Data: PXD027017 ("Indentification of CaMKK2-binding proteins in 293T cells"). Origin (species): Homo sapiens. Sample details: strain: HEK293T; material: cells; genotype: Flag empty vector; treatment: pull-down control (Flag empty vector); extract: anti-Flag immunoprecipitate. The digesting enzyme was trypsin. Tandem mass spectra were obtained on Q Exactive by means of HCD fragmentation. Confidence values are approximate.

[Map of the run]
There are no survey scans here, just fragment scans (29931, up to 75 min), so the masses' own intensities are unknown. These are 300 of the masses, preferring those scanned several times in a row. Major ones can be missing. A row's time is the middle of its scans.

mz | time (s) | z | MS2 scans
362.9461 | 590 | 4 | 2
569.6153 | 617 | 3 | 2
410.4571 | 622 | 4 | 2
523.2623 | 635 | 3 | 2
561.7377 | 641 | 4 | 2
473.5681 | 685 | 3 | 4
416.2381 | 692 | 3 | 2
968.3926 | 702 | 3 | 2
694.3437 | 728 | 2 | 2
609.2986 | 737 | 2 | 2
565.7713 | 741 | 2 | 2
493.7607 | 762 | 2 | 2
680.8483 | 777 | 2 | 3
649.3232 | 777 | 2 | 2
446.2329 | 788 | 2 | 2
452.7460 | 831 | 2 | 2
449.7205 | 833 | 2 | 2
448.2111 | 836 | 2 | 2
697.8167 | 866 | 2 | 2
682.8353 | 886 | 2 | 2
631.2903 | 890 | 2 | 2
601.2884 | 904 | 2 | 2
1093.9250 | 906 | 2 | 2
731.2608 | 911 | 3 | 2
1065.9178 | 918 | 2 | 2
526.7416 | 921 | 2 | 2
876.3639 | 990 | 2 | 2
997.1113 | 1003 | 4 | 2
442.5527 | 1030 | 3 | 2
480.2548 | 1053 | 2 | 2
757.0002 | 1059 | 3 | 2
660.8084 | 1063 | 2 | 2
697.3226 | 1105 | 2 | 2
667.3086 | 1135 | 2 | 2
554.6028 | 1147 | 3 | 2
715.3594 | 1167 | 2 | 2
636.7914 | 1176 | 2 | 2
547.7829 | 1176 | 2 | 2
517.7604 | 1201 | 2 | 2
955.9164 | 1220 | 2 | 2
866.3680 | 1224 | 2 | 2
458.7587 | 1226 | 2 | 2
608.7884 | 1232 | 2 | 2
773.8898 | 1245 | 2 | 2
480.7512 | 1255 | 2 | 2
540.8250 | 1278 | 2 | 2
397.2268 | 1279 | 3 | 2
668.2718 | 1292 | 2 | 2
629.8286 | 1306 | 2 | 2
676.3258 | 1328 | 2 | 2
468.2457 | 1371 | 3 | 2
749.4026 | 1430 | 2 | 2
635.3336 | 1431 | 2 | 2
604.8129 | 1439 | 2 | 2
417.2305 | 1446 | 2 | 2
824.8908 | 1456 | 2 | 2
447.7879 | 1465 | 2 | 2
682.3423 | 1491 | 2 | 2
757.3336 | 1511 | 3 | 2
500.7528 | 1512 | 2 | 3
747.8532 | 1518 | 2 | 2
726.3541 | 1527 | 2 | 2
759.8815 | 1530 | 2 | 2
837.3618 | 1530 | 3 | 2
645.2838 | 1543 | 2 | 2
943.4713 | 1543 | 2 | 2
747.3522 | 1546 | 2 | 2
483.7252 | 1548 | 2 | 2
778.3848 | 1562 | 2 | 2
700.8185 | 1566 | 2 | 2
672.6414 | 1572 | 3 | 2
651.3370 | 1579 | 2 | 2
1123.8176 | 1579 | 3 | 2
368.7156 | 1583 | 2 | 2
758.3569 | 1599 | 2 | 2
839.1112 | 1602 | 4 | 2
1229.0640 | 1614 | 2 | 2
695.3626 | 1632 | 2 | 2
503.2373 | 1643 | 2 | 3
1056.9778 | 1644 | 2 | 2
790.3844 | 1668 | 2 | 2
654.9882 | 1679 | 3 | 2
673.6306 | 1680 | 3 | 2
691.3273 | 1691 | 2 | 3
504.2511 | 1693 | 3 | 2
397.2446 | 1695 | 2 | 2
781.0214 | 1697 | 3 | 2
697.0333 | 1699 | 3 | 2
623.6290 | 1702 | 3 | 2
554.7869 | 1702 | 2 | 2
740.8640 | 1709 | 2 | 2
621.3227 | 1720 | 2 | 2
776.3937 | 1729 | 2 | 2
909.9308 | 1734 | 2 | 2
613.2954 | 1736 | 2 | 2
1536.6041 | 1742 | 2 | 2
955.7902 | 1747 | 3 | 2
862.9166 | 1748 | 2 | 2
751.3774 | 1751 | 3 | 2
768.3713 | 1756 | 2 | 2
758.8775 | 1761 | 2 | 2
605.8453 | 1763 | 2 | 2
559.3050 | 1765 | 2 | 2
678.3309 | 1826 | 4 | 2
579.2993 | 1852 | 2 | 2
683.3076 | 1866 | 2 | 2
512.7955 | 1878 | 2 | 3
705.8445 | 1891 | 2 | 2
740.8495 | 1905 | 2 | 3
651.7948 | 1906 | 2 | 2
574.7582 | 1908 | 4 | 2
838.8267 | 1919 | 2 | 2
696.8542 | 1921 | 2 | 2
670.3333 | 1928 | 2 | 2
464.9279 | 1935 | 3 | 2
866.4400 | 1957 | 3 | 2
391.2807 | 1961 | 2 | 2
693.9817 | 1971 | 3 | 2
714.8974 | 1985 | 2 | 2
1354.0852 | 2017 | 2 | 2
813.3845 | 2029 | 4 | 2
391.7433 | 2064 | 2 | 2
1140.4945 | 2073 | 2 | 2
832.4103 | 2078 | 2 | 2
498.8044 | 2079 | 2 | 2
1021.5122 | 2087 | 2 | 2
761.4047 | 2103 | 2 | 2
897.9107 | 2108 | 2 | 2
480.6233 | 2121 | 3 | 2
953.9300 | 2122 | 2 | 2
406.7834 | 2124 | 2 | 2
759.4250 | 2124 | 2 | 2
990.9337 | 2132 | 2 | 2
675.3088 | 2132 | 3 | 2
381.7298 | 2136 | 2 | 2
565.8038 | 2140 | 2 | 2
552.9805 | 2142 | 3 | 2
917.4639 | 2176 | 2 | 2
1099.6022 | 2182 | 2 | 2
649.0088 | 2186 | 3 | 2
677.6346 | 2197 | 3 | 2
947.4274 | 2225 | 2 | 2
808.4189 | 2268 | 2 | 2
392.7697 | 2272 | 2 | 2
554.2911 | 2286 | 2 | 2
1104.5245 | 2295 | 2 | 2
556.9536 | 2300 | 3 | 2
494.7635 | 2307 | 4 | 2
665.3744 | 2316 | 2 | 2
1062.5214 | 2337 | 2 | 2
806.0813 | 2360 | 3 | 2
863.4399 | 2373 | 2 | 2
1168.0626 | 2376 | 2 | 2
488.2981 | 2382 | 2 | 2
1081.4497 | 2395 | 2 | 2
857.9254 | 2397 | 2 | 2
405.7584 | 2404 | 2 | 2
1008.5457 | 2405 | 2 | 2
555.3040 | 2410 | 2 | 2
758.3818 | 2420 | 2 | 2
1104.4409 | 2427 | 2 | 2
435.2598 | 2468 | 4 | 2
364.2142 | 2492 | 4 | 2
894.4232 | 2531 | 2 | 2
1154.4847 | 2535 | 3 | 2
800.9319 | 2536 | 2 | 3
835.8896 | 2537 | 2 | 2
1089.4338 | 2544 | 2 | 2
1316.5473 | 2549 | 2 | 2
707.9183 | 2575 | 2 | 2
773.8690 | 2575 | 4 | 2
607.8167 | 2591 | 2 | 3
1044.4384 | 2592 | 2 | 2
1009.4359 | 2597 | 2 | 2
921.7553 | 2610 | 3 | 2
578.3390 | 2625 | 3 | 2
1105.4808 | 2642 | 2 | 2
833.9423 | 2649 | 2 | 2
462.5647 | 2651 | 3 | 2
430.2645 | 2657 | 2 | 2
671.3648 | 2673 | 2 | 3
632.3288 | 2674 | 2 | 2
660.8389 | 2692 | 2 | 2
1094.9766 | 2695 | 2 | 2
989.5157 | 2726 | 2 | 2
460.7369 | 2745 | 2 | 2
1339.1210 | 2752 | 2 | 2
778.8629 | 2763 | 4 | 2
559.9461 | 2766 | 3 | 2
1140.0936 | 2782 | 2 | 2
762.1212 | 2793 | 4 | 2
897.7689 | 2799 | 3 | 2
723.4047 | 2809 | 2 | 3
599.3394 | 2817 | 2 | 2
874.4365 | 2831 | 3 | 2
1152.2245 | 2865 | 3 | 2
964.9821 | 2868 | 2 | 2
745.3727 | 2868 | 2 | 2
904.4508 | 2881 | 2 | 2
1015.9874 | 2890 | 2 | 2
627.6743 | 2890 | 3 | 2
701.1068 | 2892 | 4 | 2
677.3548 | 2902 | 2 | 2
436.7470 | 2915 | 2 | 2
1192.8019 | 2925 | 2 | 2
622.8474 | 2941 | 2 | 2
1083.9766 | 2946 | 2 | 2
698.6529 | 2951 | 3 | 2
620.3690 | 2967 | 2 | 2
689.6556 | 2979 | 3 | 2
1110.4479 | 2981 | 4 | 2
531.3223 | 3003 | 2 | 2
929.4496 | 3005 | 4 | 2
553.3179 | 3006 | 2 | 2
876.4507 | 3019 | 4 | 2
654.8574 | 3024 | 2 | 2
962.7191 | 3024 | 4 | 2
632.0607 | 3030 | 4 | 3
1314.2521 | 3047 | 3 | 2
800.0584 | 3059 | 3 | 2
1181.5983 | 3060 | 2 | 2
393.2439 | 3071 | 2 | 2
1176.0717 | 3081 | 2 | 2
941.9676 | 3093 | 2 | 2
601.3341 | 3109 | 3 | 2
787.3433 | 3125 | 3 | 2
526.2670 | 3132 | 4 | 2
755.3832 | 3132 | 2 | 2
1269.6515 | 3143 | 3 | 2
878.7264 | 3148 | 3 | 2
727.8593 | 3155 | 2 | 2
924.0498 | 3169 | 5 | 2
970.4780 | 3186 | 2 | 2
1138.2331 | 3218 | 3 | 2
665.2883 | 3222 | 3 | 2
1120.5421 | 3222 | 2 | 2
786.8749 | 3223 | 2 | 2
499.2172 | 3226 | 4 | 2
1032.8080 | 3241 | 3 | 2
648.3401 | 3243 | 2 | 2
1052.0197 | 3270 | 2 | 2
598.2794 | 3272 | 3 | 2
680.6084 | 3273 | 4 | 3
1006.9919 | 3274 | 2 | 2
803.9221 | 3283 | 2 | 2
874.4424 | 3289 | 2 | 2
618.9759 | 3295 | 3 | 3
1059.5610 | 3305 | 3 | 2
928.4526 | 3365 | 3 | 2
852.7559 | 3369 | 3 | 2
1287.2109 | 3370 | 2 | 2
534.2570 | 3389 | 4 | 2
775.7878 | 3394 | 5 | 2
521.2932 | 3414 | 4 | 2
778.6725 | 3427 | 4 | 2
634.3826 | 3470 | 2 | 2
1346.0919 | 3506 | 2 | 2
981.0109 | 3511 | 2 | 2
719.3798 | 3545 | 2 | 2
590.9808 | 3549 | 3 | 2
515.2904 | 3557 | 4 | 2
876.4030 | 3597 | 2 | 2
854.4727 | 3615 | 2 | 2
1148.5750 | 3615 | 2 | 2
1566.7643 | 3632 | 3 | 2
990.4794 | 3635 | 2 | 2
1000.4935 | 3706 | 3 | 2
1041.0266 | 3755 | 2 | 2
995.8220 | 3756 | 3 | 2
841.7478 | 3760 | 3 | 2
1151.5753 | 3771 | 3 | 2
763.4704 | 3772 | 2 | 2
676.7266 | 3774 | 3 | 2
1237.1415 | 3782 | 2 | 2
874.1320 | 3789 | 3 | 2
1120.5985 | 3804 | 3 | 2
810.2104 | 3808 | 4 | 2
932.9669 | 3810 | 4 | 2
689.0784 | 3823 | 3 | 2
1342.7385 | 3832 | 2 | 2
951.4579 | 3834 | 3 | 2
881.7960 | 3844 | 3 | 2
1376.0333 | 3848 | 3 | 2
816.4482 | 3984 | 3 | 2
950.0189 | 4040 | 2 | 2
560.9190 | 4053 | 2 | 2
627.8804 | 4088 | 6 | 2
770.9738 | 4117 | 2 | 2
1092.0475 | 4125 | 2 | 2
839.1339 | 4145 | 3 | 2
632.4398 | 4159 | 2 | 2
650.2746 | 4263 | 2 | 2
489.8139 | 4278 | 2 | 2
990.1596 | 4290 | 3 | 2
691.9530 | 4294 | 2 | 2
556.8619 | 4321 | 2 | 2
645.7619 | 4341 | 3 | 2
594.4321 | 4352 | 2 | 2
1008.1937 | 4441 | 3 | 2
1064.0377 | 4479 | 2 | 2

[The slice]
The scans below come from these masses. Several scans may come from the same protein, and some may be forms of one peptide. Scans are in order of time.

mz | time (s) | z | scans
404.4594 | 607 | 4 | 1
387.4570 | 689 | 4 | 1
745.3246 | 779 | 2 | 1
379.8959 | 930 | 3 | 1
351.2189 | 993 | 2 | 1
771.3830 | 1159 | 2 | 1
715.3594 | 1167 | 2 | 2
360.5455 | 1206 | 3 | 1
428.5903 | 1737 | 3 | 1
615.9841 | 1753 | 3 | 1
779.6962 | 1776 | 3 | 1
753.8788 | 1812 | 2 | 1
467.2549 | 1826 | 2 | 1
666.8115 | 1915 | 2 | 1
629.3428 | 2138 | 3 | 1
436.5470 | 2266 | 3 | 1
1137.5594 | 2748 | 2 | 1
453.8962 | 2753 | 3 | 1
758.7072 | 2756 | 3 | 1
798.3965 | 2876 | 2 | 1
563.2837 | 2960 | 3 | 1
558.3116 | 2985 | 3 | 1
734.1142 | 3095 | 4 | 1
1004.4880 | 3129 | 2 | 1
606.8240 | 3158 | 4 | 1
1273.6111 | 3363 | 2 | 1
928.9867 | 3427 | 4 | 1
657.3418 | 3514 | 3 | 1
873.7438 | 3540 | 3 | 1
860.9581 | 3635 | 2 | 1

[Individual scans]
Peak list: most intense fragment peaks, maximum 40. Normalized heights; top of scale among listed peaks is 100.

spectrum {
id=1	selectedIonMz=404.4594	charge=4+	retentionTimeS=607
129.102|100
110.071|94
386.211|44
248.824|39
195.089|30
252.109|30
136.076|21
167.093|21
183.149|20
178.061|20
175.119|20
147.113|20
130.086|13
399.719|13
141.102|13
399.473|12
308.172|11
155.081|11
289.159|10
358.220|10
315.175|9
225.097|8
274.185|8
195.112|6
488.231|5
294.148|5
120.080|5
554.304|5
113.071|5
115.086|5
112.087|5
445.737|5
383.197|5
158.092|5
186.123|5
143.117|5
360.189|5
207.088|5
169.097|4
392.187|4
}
Shortlist:
#1 GHIK[Carbamidomethyl]EPLGTHGHM[Oxidation]K (outside chance)
#2 GHIKE[Carbamidomethyl]PLGTHGHM[Oxidation]K (outside chance)
#3 GHIKEPLGTH[Carbamidomethyl]GHM[Oxidation]K (outside chance)
These differ only in where the modification sits.
Fragment ions for the leading candidate:
y1 147.113
y2 294.148
y4 488.231
y7++ 392.187
b2 195.089
b3 308.172
b6++ 360.189
y1-H2O 129.102
y1-NH3 130.086
a2 167.093
Imm-H 110.071

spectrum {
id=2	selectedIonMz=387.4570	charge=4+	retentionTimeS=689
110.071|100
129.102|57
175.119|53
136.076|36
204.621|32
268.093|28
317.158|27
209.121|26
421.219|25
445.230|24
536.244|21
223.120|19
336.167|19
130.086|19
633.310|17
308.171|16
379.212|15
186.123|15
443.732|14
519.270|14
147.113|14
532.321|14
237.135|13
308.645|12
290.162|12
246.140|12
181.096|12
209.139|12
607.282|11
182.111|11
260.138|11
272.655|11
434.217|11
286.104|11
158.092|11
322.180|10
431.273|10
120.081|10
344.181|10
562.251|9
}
Shortlist:
#1 HVAHVLNDETQRK (secure)
Fragment ions:
y1 147.113
y3 431.273
y4 532.321
b2 237.135
b3 308.171
b4 445.230
b4++ 223.120
b5++ 272.655
b8++ 443.732
y1-H2O 129.102
y1-NH3 130.086
y5-H2O++ 322.180
b3-H2O 290.162
a2 209.139
Imm-H 110.071

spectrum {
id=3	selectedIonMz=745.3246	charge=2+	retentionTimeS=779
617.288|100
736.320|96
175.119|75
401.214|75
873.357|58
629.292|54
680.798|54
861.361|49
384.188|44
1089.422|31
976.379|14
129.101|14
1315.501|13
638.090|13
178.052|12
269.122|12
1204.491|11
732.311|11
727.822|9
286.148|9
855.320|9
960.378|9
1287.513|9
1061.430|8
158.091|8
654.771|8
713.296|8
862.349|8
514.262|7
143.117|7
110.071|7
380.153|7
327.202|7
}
Shortlist:
#1 EREVDEDSEPER (secure)
Fragment ions:
y1 175.119
y3 401.214
y5 617.288
y6 732.311
y7 861.361
y8 976.379
y10 1204.491
y11++ 680.798
b2 286.148
b4 514.262
b5 629.292
b7 873.357
b8 960.378
b9 1089.422
y1-NH3 158.091
y3-NH3 384.188
b2-NH3 269.122
a9 1061.430
precursor-H2O++ 736.320

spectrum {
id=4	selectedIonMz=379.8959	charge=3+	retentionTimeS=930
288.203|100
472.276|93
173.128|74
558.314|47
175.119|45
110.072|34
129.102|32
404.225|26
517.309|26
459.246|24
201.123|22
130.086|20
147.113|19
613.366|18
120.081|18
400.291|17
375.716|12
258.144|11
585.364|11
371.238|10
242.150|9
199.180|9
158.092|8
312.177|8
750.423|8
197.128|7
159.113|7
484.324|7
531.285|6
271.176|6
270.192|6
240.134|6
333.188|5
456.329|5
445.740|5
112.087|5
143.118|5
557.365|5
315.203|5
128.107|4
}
Shortlist:
#1 RLTLEHIQK (secure)
Fragment ions:
y1 147.113
b2 270.192
b3 371.238
b4 484.324
b5 613.366
b6 750.423
b6++ 375.716
y1-H2O 129.102
y1-NH3 130.086
y2-NH3 258.144
a4 456.329
Imm-H 110.072
Imm-R-NH3 112.087

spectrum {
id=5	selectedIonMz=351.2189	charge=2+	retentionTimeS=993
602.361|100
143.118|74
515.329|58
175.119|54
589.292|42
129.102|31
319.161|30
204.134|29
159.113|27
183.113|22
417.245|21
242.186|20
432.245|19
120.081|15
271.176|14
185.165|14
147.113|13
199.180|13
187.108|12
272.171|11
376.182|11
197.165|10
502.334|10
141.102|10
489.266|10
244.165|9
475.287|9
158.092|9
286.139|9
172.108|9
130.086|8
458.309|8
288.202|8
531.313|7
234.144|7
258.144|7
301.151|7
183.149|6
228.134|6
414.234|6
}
Shortlist:
#1 VSGGILR (secure)
Fragment ions:
y1 175.119
y2 288.202
y4 458.309
y5 515.329
y6 602.361
b2 187.108
b4 301.151
b5 414.234
y1-NH3 158.092
y2-NH3 271.176
a2 159.113
int(GGI) 228.134

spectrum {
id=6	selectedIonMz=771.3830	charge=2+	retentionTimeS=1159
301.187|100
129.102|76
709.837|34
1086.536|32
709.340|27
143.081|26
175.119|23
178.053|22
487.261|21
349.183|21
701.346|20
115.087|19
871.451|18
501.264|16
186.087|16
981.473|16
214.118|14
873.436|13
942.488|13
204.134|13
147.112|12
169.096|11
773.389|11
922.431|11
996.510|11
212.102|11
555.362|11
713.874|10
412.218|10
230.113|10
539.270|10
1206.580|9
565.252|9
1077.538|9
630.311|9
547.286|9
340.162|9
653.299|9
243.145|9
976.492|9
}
Shortlist:
#1 AAAGGQGSAVAAEAEPGK (secure)
Fragment ions:
y1 147.112
y2 204.134
y3 301.187
y5 501.264
y6 630.311
y7 701.346
y9 871.451
y10 942.488
y12 1086.536
b2 143.081
b3 214.118
y1-H2O 129.102
y4-H2O 412.218
b9-H2O 653.299
a2 115.087
int(GQ) 186.087

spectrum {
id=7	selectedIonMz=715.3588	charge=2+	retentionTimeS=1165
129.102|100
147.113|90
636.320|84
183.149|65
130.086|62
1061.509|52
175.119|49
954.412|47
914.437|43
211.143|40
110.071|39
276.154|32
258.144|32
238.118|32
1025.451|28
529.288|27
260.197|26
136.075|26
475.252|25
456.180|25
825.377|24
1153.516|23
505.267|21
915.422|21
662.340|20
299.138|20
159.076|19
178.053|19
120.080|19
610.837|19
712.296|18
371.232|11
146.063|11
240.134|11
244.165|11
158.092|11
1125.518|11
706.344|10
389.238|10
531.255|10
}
Shortlist:
#1 ASPLFSQH[Carbamidomethyl]TAADK (outside chance)
Fragment ions:
y1 147.113
y5 505.267
y8 914.437
y9 1061.509
y9++ 531.255
y11++ 636.320
b2 159.076
y1-H2O 129.102
y1-NH3 130.086
b3-H2O 238.118
precursor-H2O++ 706.344
Imm-H 110.071
Imm-F 120.080

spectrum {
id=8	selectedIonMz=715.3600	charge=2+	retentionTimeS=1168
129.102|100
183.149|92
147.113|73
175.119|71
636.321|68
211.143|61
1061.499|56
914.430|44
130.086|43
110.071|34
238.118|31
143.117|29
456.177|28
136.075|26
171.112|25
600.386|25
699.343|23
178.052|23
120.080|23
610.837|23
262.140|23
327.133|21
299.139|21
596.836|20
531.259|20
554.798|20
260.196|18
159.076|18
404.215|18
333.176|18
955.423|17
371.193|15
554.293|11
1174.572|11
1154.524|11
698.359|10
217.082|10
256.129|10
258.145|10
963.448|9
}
Shortlist:
#1 ASPLFSQH[Carbamidomethyl]TAADK (favoured)
Fragment ions:
y1 147.113
y2 262.140
y3 333.176
y4 404.215
y6 699.343
y8 914.430
y9 1061.499
y9++ 531.259
y10 1174.572
y11++ 636.321
b2 159.076
b3 256.129
y1-H2O 129.102
y1-NH3 130.086
b3-H2O 238.118
int(PL-CO) 183.149
int(PL) 211.143
Imm-H 110.071
Imm-F 120.080

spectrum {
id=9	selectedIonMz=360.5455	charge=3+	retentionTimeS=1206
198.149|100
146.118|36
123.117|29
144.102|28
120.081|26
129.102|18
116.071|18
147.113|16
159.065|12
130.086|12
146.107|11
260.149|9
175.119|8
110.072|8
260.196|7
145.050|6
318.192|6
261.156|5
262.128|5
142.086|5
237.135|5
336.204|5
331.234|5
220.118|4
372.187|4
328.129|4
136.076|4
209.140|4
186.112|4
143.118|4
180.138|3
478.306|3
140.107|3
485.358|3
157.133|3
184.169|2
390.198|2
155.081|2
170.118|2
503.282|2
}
Shortlist:
#1 HVVLGAIENK (secure)
Fragment ions:
y1 147.113
y2 261.156
y3 390.198
y4 503.282
b2 237.135
b3 336.204
y1-H2O 129.102
y1-NH3 130.086
y3-H2O 372.187
b3-H2O 318.192
a2 209.140
Imm-H 110.072

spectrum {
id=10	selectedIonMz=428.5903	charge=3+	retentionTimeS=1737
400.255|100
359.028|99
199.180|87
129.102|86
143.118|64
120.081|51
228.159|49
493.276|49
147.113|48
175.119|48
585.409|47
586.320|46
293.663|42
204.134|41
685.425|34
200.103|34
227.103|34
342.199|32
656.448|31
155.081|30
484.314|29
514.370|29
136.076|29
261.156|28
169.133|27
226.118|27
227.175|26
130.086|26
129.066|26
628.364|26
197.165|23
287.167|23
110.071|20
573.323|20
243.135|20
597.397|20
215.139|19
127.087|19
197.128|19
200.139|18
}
Shortlist:
#1 KIEILTPEVNK (secure)
Fragment ions:
y1 147.113
y2 261.156
y5 586.320
y5++ 293.663
b4 484.314
b5 597.397
y1-H2O 129.102
y1-NH3 130.086

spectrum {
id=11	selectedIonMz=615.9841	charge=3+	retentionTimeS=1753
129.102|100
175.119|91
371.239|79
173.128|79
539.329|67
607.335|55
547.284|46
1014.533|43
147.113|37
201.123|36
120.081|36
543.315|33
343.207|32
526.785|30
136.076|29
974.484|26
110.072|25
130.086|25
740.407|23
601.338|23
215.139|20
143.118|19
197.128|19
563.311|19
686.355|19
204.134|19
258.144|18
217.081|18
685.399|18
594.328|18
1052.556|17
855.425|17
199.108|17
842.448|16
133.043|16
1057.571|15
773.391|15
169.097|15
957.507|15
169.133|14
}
Shortlist:
#1 KSM[Oxidation]EVLSVTDGGSPVPAR (probable)
Fragment ions:
y1 175.119
y3 343.207
y5 539.329
y8 740.407
y9 855.425
b2-NH3 199.108
b6-H2O 686.355
b7-H2O 773.391
b9-NH3 974.484

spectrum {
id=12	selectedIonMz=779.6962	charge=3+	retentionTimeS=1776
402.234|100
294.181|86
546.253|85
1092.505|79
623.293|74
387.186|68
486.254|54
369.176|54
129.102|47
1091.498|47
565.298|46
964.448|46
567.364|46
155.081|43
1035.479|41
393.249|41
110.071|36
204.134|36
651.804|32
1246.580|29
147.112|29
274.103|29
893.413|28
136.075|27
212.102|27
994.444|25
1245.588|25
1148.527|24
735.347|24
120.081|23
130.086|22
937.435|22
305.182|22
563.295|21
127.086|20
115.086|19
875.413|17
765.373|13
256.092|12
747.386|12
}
Shortlist:
#1 SAHGPLGDSAAAGPGPGGDAEYPTGK (secure)
Fragment ions:
y1 147.112
y2 204.134
y3 305.182
y4 402.234
y5 565.298
y7 765.373
y9 937.435
y10 994.444
y11 1091.498
y11++ 546.253
y12 1148.527
y13 1245.588
y13++ 623.293
y14++ 651.804
b6 563.295
b8 735.347
b10 893.413
b11 964.448
b12 1035.479
b13 1092.505
b15 1246.580
y1-H2O 129.102
y1-NH3 130.086
b10-H2O 875.413
int(GP-CO) 127.086
int(GP) 155.081
int(GPG) 212.102
int(DSA-H2O) 256.092
int(DSA) 274.103
Imm-H 110.071
Imm-Y 136.075

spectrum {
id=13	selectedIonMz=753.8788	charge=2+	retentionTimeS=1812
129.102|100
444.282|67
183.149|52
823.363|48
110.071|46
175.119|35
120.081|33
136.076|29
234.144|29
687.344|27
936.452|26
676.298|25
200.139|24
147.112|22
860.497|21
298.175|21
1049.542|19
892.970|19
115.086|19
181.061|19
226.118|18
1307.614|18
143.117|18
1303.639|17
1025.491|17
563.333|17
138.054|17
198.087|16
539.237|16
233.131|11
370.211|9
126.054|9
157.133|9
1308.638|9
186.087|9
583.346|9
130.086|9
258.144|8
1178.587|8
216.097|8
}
Shortlist:
#1 AKEELIFHC[Carbamidomethyl]GFR (probable)
Fragment ions:
y1 175.119
y4 539.237
y5 676.298
y6 823.363
y7 936.452
y8 1049.542
y9 1178.587
y10 1307.614
b2 200.139
Imm-H 110.071
Imm-F 120.081

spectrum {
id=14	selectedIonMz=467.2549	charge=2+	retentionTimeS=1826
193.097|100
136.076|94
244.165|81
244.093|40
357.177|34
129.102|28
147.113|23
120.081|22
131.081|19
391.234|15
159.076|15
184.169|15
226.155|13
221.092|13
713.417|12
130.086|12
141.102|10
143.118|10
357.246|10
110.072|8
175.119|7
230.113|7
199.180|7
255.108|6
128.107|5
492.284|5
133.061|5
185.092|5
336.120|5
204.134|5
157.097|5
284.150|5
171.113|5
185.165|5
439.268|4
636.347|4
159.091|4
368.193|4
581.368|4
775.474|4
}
Shortlist:
#1 GYDQIIPK (secure)
Fragment ions:
y1 147.113
y2 244.165
y3 357.246
y6 713.417
b2 221.092
b3 336.120
y1-H2O 129.102
y1-NH3 130.086
y2-H2O 226.155
y5-NH3 581.368
a2 193.097
int(DQ) 244.093
int(DQI) 357.177
Imm-Y 136.076

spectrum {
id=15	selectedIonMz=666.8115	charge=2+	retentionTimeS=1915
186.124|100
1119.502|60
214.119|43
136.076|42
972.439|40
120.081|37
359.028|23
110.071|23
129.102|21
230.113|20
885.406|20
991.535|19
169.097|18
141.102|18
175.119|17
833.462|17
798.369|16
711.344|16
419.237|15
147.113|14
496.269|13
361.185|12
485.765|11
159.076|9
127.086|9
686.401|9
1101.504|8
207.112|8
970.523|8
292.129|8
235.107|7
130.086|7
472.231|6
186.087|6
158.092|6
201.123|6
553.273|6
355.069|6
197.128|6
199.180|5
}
Shortlist:
#1 NVFSSSGTSFSGR (secure)
Fragment ions:
y1 175.119
y5 553.273
y7 711.344
y8 798.369
y9 885.406
y10 972.439
y11 1119.502
b2 214.119
b3 361.185
y1-NH3 158.092
a2 186.124
int(GT) 159.076
int(FS-CO) 207.112
int(FS) 235.107
int(FSG) 292.129
Imm-F 120.081

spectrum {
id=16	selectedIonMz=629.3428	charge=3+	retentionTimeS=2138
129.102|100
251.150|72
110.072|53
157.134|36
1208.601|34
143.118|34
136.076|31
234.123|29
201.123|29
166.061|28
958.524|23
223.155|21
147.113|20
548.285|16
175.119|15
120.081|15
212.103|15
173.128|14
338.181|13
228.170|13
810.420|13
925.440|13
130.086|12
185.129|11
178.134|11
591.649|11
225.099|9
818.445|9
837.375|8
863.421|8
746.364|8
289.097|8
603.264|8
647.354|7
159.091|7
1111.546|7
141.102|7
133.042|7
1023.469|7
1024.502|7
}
Shortlist:
#1 LHSLVKPSVDYVC[Carbamidomethyl]QLK (secure)
Fragment ions:
y1 147.113
y4 548.285
y5 647.354
y6 810.420
y7 925.440
y8 1024.502
y9 1111.546
y10 1208.601
y14++ 818.445
y15+++ 591.649
b2 251.150
b3 338.181
y1-H2O 129.102
y1-NH3 130.086
a2 223.155
int(SL-CO) 173.128
int(SL) 201.123
int(HS) 225.099
int(VK) 228.170
int(C[Carbamidomethyl]Q) 289.097
Imm-H 110.072
Imm-C(cam) 133.042
Imm-Y 136.076

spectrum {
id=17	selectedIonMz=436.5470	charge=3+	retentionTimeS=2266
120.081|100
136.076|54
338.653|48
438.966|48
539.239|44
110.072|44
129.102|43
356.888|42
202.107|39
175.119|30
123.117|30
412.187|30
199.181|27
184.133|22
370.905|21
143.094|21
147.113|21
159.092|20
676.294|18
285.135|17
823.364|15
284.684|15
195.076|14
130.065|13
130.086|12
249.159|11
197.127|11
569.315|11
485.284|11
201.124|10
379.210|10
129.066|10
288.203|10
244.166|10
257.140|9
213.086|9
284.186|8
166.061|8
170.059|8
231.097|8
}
Relative to scan 13, this peptide measures about 199.12 Da lighter. The peaks in common include scan 13's y1, y4, y5 and y6.
Shortlist:
#1 EELIFHC[Carbamidomethyl]GFR (secure)
Fragment ions:
y1 175.119
y3 379.210
y4 539.239
y5 676.294
y5++ 338.653
y6 823.364
y6++ 412.187
a2 231.097
Imm-H 110.072
Imm-F 120.081

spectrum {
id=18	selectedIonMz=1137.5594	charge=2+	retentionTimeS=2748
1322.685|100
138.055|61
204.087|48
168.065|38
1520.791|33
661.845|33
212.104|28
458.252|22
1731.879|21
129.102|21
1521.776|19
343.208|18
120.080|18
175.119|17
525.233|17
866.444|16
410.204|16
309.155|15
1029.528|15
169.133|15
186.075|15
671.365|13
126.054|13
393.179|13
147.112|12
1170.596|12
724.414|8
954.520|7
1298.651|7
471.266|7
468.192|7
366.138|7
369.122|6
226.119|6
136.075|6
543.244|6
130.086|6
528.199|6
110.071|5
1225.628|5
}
Shortlist:
#1 ESPAGTPNPTPPSSPSVGGVPWR (probable)
Fragment ions:
y1 175.119
y3 458.252
y6 671.365
y9 954.520
y12 1225.628
y13 1322.685
y13++ 661.845
y15 1520.791
y17 1731.879
y17++ 866.444
y21++ 1029.528
b6 543.244
b6-H2O 525.233
int(PN) 212.104
int(PAG) 226.119
int(PNP) 309.155
int(TPNP) 410.204

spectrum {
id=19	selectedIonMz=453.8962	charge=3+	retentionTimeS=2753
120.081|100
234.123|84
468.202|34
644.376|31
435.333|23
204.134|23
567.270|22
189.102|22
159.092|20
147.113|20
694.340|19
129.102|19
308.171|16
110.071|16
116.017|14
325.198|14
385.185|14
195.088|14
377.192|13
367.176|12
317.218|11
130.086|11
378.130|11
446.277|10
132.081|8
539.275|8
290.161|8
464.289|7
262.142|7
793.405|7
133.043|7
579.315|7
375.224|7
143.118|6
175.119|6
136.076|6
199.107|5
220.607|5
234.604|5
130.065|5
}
Shortlist:
#1 HGIC[Carbamidomethyl]VVDDFLGK (secure)
Fragment ions:
y1 147.113
y2 204.134
y3 317.218
y4 464.289
y5 579.315
y5++ 290.161
y6 694.340
y7 793.405
b2 195.088
b3 308.171
b4 468.202
b4++ 234.604
b5 567.270
y1-H2O 129.102
y1-NH3 130.086
y4-H2O 446.277
a5 539.275
int(DDF) 378.130
Imm-H 110.071
Imm-F 120.081
Imm-C(cam) 133.043

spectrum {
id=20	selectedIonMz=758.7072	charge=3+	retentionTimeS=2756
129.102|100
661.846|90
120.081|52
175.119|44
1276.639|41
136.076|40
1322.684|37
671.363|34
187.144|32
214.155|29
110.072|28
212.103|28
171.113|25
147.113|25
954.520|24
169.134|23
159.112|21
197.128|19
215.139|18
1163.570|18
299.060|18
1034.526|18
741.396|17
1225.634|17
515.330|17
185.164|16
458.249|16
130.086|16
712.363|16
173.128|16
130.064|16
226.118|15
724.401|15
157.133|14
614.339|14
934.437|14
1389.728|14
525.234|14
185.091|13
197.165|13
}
Same neutral mass as scan 18, at another charge and at about the same time. The peaks in common include that scan's y1, y3, y6, y9, y12, y13 and y13++.
Shortlist:
#1 ESPAGTPNPTPPSSPSVGGVPWR (probable)
Fragment ions:
y1 175.119
y3 458.249
y5 614.339
y6 671.363
y9 954.520
y12 1225.634
y13 1322.684
y13++ 661.846
y14++ 712.363
b6-H2O 525.234
b10-H2O 934.437
int(PAG) 226.118

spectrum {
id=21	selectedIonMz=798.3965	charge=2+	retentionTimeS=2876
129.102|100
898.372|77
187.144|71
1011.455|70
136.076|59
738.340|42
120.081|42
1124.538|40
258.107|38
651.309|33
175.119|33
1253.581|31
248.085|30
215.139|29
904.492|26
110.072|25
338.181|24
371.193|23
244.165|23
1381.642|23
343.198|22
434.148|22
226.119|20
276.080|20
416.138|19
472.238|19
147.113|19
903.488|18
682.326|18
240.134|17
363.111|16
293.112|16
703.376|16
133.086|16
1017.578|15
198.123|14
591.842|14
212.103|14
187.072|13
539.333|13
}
Shortlist:
#1 TIQELLC[Carbamidomethyl]SPSEYR (probable)
Fragment ions:
y1 175.119
y2 338.181
y5 651.309
y6 738.340
y7 898.372
y8 1011.455
y9 1124.538
y10 1253.581
y11 1381.642
b2 215.139
b3 343.198
b4 472.238
a2 187.144
int(QE) 258.107
int(EY) 293.112
int(IQE) 371.193
Imm-Y 136.076

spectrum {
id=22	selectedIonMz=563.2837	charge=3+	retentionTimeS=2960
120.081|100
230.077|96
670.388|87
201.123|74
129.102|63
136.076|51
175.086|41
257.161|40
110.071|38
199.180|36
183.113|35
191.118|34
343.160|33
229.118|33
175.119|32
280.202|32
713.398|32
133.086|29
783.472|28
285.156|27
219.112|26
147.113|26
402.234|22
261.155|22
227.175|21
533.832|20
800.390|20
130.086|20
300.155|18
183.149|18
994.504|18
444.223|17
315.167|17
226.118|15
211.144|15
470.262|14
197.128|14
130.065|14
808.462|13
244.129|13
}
Shortlist:
#1 LLQDLLSEEENQEK (probable)
Fragment ions:
y1 147.113
b2 227.175
b4 470.262
b7 783.472
y1-H2O 129.102
y1-NH3 130.086
a2 199.180

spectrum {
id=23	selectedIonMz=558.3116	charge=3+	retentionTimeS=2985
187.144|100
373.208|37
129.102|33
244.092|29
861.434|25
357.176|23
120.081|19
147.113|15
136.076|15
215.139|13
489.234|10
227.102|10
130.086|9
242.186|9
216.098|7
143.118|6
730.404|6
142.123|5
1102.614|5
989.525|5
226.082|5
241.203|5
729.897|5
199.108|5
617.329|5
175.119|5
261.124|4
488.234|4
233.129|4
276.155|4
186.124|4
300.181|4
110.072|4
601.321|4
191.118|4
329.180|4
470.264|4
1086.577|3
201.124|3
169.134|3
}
Shortlist:
#1 TINEILKPYIDPEK (secure)
Fragment ions:
y1 147.113
y2 276.155
y3 373.208
y4 488.234
y5 601.321
y7 861.434
y8 989.525
y9 1102.614
y12++ 729.897
b2 215.139
b3 329.180
y1-H2O 129.102
y1-NH3 130.086
a2 187.144
int(PE-CO) 199.108
int(NE-CO) 216.098
int(NE-H2O) 226.082
int(PE) 227.102
int(PY-CO) 233.129
int(LK) 242.186
int(NE) 244.092
int(PY) 261.124
int(INE) 357.176
int(INEI) 470.264
int(PYID) 489.234
Imm-Y 136.076
y12++ M+1 730.404

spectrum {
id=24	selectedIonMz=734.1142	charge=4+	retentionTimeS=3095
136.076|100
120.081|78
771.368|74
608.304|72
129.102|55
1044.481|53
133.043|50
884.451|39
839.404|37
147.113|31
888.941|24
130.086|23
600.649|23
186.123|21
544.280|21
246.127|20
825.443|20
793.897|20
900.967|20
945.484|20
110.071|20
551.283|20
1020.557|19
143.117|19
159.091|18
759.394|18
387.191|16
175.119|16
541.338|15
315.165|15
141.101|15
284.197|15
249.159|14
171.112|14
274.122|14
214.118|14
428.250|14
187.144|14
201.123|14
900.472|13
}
Shortlist:
#1 GKEILTDNNIPHGQC[Carbamidomethyl]VIC[Carbamidomethyl]LYGFQEK (secure)
Fragment ions:
y1 147.113
y4 551.283
y5 608.304
y6 771.368
y7 884.451
y8 1044.481
b2 186.123
b3 315.165
b4 428.250
b5 541.338
b14++ 759.394
b15++ 839.404
b16++ 888.941
b17++ 945.484
y1-H2O 129.102
y1-NH3 130.086
y3-NH3 387.191
int(IC[Carbamidomethyl]-CO) 246.127
int(IC[Carbamidomethyl]) 274.122
Imm-H 110.071
Imm-F 120.081
Imm-C(cam) 133.043
Imm-Y 136.076

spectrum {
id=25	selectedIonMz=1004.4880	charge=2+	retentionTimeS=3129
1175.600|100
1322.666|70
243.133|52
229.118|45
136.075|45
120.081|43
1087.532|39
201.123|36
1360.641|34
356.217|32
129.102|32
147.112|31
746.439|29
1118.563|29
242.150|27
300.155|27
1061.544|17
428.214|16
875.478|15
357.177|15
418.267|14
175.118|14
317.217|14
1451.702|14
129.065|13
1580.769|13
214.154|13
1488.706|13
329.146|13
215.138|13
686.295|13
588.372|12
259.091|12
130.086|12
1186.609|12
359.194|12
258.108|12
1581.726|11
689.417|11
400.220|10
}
Shortlist:
#1 DLAGAEEFGGGEEGTGLTGIK (probable)
Fragment ions:
y1 147.112
y3 317.217
y4 418.267
y6 588.372
y7 689.417
y8 746.439
y9 875.478
y11 1061.544
y12 1118.563
y13 1175.600
y14 1322.666
y15 1451.702
b2 229.118
b3 300.155
b4 357.177
b5 428.214
b7 686.295
y1-H2O 129.102
y1-NH3 130.086
a2 201.123
a5 400.220
int(AG) 129.065
int(LT) 215.138
int(LAG) 242.150
int(GAE) 258.108
int(EE) 259.091
int(AGAE) 329.146
Imm-F 120.081

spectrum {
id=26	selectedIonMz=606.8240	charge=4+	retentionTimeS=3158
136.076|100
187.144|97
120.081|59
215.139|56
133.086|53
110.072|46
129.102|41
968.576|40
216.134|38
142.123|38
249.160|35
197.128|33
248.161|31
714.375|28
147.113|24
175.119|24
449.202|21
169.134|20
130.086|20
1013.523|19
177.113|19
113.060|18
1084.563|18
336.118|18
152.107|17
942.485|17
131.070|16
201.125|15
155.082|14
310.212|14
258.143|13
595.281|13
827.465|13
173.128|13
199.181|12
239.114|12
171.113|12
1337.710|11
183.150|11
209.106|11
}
Shortlist: unknown

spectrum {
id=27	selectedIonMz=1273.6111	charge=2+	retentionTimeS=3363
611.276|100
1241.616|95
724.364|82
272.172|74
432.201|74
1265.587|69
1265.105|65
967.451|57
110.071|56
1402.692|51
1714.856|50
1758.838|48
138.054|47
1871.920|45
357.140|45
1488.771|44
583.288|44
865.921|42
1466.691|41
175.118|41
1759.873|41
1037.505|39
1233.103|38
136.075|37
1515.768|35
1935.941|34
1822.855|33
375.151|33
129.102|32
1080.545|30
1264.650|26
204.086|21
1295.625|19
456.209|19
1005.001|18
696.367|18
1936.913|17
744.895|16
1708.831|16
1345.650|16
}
Shortlist:
#1 DTGTVHLNELGNTQNFM[Oxidation]LLC[Carbamidomethyl]PR (probable)
Fragment ions:
y1 175.118
y2 272.172
y3 432.201
y10 1295.625
y12 1466.691
y14 1708.831
y15 1822.855
y16 1935.941
b4 375.151
b6 611.276
b7 724.364
b9 967.451
b10 1080.545
y12-CH4SO 1402.692
y13-CH4SO 1515.768
b4-H2O 357.140
b5-H2O 456.209
a6 583.288
a7 696.367
precursor-CH4SO++ 1241.616
precursor-NH3++ 1265.105
Imm-H 110.071

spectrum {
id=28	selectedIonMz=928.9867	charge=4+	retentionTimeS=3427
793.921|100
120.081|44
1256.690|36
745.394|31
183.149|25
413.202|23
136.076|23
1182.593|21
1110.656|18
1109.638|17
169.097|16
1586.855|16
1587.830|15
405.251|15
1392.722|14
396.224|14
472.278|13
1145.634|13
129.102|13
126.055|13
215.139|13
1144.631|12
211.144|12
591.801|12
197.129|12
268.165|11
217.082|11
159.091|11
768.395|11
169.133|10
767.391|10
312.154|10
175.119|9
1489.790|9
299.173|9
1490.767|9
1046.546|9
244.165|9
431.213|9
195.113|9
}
Shortlist:
#1 GSQPPSTLAAELSTSPAVQSTLPPPLPVATQHIC[Carbamidomethyl]EK selected as M+3 (uncertain)
Fragment ions:
y10 1182.593
y10++ 591.801
y12 1392.722
y13 1489.790
y13++ 745.394
y14 1586.855
y14++ 793.921
b8 768.395
y1-H2O 129.102
int(PAV) 268.165
int(AVQ) 299.173
int(PAVQ) 396.224
int(LPPP) 405.251
int(ELST) 431.213

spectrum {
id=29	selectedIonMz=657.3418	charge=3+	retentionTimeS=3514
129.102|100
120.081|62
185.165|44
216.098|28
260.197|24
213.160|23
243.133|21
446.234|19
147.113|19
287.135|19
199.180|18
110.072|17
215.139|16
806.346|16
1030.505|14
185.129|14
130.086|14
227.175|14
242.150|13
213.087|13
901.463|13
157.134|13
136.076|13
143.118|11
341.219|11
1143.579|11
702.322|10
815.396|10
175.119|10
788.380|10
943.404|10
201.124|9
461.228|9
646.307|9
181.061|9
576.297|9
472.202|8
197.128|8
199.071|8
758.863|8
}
Shortlist:
#1 VLQLLLEAFHC[Carbamidomethyl]AEPSSR (secure)
Fragment ions:
y1 175.119
y4 446.234
y7 806.346
y8 943.404
y8++ 472.202
y12++ 702.322
y13++ 758.863
b2 213.160
b3 341.219
a2 185.165
Imm-H 110.072
Imm-F 120.081

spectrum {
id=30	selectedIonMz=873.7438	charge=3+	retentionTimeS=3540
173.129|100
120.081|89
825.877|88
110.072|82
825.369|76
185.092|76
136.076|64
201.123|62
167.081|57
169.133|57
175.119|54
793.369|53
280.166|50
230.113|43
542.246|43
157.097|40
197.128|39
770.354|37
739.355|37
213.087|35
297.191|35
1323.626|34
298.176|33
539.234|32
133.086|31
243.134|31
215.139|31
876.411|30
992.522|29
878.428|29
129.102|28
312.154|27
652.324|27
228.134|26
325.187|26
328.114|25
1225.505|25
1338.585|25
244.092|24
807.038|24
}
Shortlist:
#1 SLPSLEDIDPDVLDSM[Oxidation]HSLGC[Carbamidomethyl]FR (probable)
Fragment ions:
y1 175.119
y4 539.234
y5 652.324
y6 739.355
y7 876.411
y10 1225.505
y11 1338.585
y14++ 825.369
y21+++ 807.038
b2 201.123
b3 298.176
y14-CH4SO++ 793.369
b3-H2O 280.166
a2 173.129
int(PS-CO) 157.097
int(PS-H2O) 167.081
int(PS) 185.092
int(DP) 213.087
int(LE-CO) 215.139
int(LE) 243.134
int(PDV) 312.154
int(DPD) 328.114
int(PSLED) 542.246
Imm-H 110.072
Imm-F 120.081
y14++ M+1 825.877

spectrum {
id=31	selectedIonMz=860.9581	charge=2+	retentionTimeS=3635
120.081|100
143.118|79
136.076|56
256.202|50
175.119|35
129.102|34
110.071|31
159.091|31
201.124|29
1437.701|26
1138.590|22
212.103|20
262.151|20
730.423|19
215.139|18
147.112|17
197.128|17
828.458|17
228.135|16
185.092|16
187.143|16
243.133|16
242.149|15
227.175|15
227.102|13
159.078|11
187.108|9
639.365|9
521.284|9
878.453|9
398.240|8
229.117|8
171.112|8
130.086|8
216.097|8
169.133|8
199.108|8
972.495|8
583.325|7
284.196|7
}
Shortlist:
#1 [Carbamidomethyl]-LLNNAFEELVAFQR (uncertain)
Fragment ions:
y1 175.119
y4 521.284
y9 1138.590
y12 1437.701
b1 171.112
b2 284.196
b3 398.240
b5 583.325
a1 143.118
a2 256.202
int(EL-CO) 215.139
int(LN) 228.135
int(EL) 243.133
Imm-F 120.081

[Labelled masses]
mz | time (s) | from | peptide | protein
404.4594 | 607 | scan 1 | GHIK[Carbamidomethyl]EPLGTHGHM[Oxidation]K (only a guess) | TSR1, if the peptide is right
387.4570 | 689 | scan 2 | HVAHVLNDETQRK | PRPF18
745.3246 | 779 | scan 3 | EREVDEDSEPER | USP39
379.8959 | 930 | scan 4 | RLTLEHIQK | BRSK2
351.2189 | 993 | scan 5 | VSGGILR | EGLN1
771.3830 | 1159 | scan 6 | AAAGGQGSAVAAEAEPGK | EGLN1
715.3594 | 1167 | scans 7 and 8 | ASPLFSQH[Carbamidomethyl]TAADK (uncertain) | TSR1, if the peptide is right
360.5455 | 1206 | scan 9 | HVVLGAIENK | NAA10
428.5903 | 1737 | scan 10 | KIEILTPEVNK | PRPF18
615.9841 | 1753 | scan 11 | KSM[Oxidation]EVLSVTDGGSPVPAR | BRSK2
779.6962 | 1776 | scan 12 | SAHGPLGDSAAAGPGPGGDAEYPTGK | BRSK2
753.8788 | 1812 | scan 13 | AKEELIFHC[Carbamidomethyl]GFR | TSR1
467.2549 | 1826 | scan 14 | GYDQIIPK | POGLUT1
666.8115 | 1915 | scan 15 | NVFSSSGTSFSGR | NUP153
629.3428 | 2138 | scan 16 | LHSLVKPSVDYVC[Carbamidomethyl]QLK | LANCL1
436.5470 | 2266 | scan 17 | EELIFHC[Carbamidomethyl]GFR | TSR1
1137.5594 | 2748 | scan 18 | ESPAGTPNPTPPSSPSVGGVPWR | BRSK2
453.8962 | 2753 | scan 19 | HGIC[Carbamidomethyl]VVDDFLGK | EGLN1
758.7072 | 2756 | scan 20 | ESPAGTPNPTPPSSPSVGGVPWR | BRSK2
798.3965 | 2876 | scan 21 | TIQELLC[Carbamidomethyl]SPSEYR | HAUS7
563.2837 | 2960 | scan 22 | LLQDLLSEEENQEK | BRSK2
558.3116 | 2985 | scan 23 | TINEILKPYIDPEK | ZNHIT6
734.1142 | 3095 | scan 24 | GKEILTDNNIPHGQC[Carbamidomethyl]VIC[Carbamidomethyl]LYGFQEK | RNF25
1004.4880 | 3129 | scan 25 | DLAGAEEFGGGEEGTGLTGIK | ZNHIT6
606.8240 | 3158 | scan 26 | unlabelled | -
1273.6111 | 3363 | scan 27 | DTGTVHLNELGNTQNFM[Oxidation]LLC[Carbamidomethyl]PR | TSR1
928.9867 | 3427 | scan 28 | GSQPPSTLAAELSTSPAVQSTLPPPLPVATQHIC[Carbamidomethyl]EK selected as M+3 (uncertain) | RNF25, if the peptide is right
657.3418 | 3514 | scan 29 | VLQLLLEAFHC[Carbamidomethyl]AEPSSR | NOP9
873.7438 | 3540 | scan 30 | SLPSLEDIDPDVLDSM[Oxidation]HSLGC[Carbamidomethyl]FR | BRSK2
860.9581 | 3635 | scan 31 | [Carbamidomethyl]-LLNNAFEELVAFQR (only a guess) | MCM3, if the peptide is right

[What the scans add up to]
- Scans 2 and 10: 2 peptides of Pre-mRNA-splicing factor 18 (PRPF18, Q99633). These scans cover residues 111-121 and 301-313 of its 342 residues.
- Scans 4, 11, 12, 18, 20, 22 and 30: 6 peptides of Serine/threonine-protein kinase BRSK2 (BRSK2, Q8IWQ3). These scans cover residues 258-266, 291-313, 318-331, 381-398, 454-476 and 696-721 of its 736 residues.
- Scans 5, 6 and 19: 3 peptides of Egl nine homolog 1 (EGLN1, Q9GZT9). These scans cover residues 129-146, 205-216 and 338-344 of its 426 residues.
- Scans 13, 17 and 27: 3 peptides of Pre-rRNA-processing protein TSR1 homolog (TSR1, Q2NL82). These scans cover residues 107-128 and 610-621 of its 804 residues. Scans 1, 7 and 8 may belong here too.
- Scans 23 and 25: 2 peptides of Box C/D snoRNA protein 1 (ZNHIT6, Q9NWK9). These scans cover residues 35-55 and 369-382 of its 470 residues.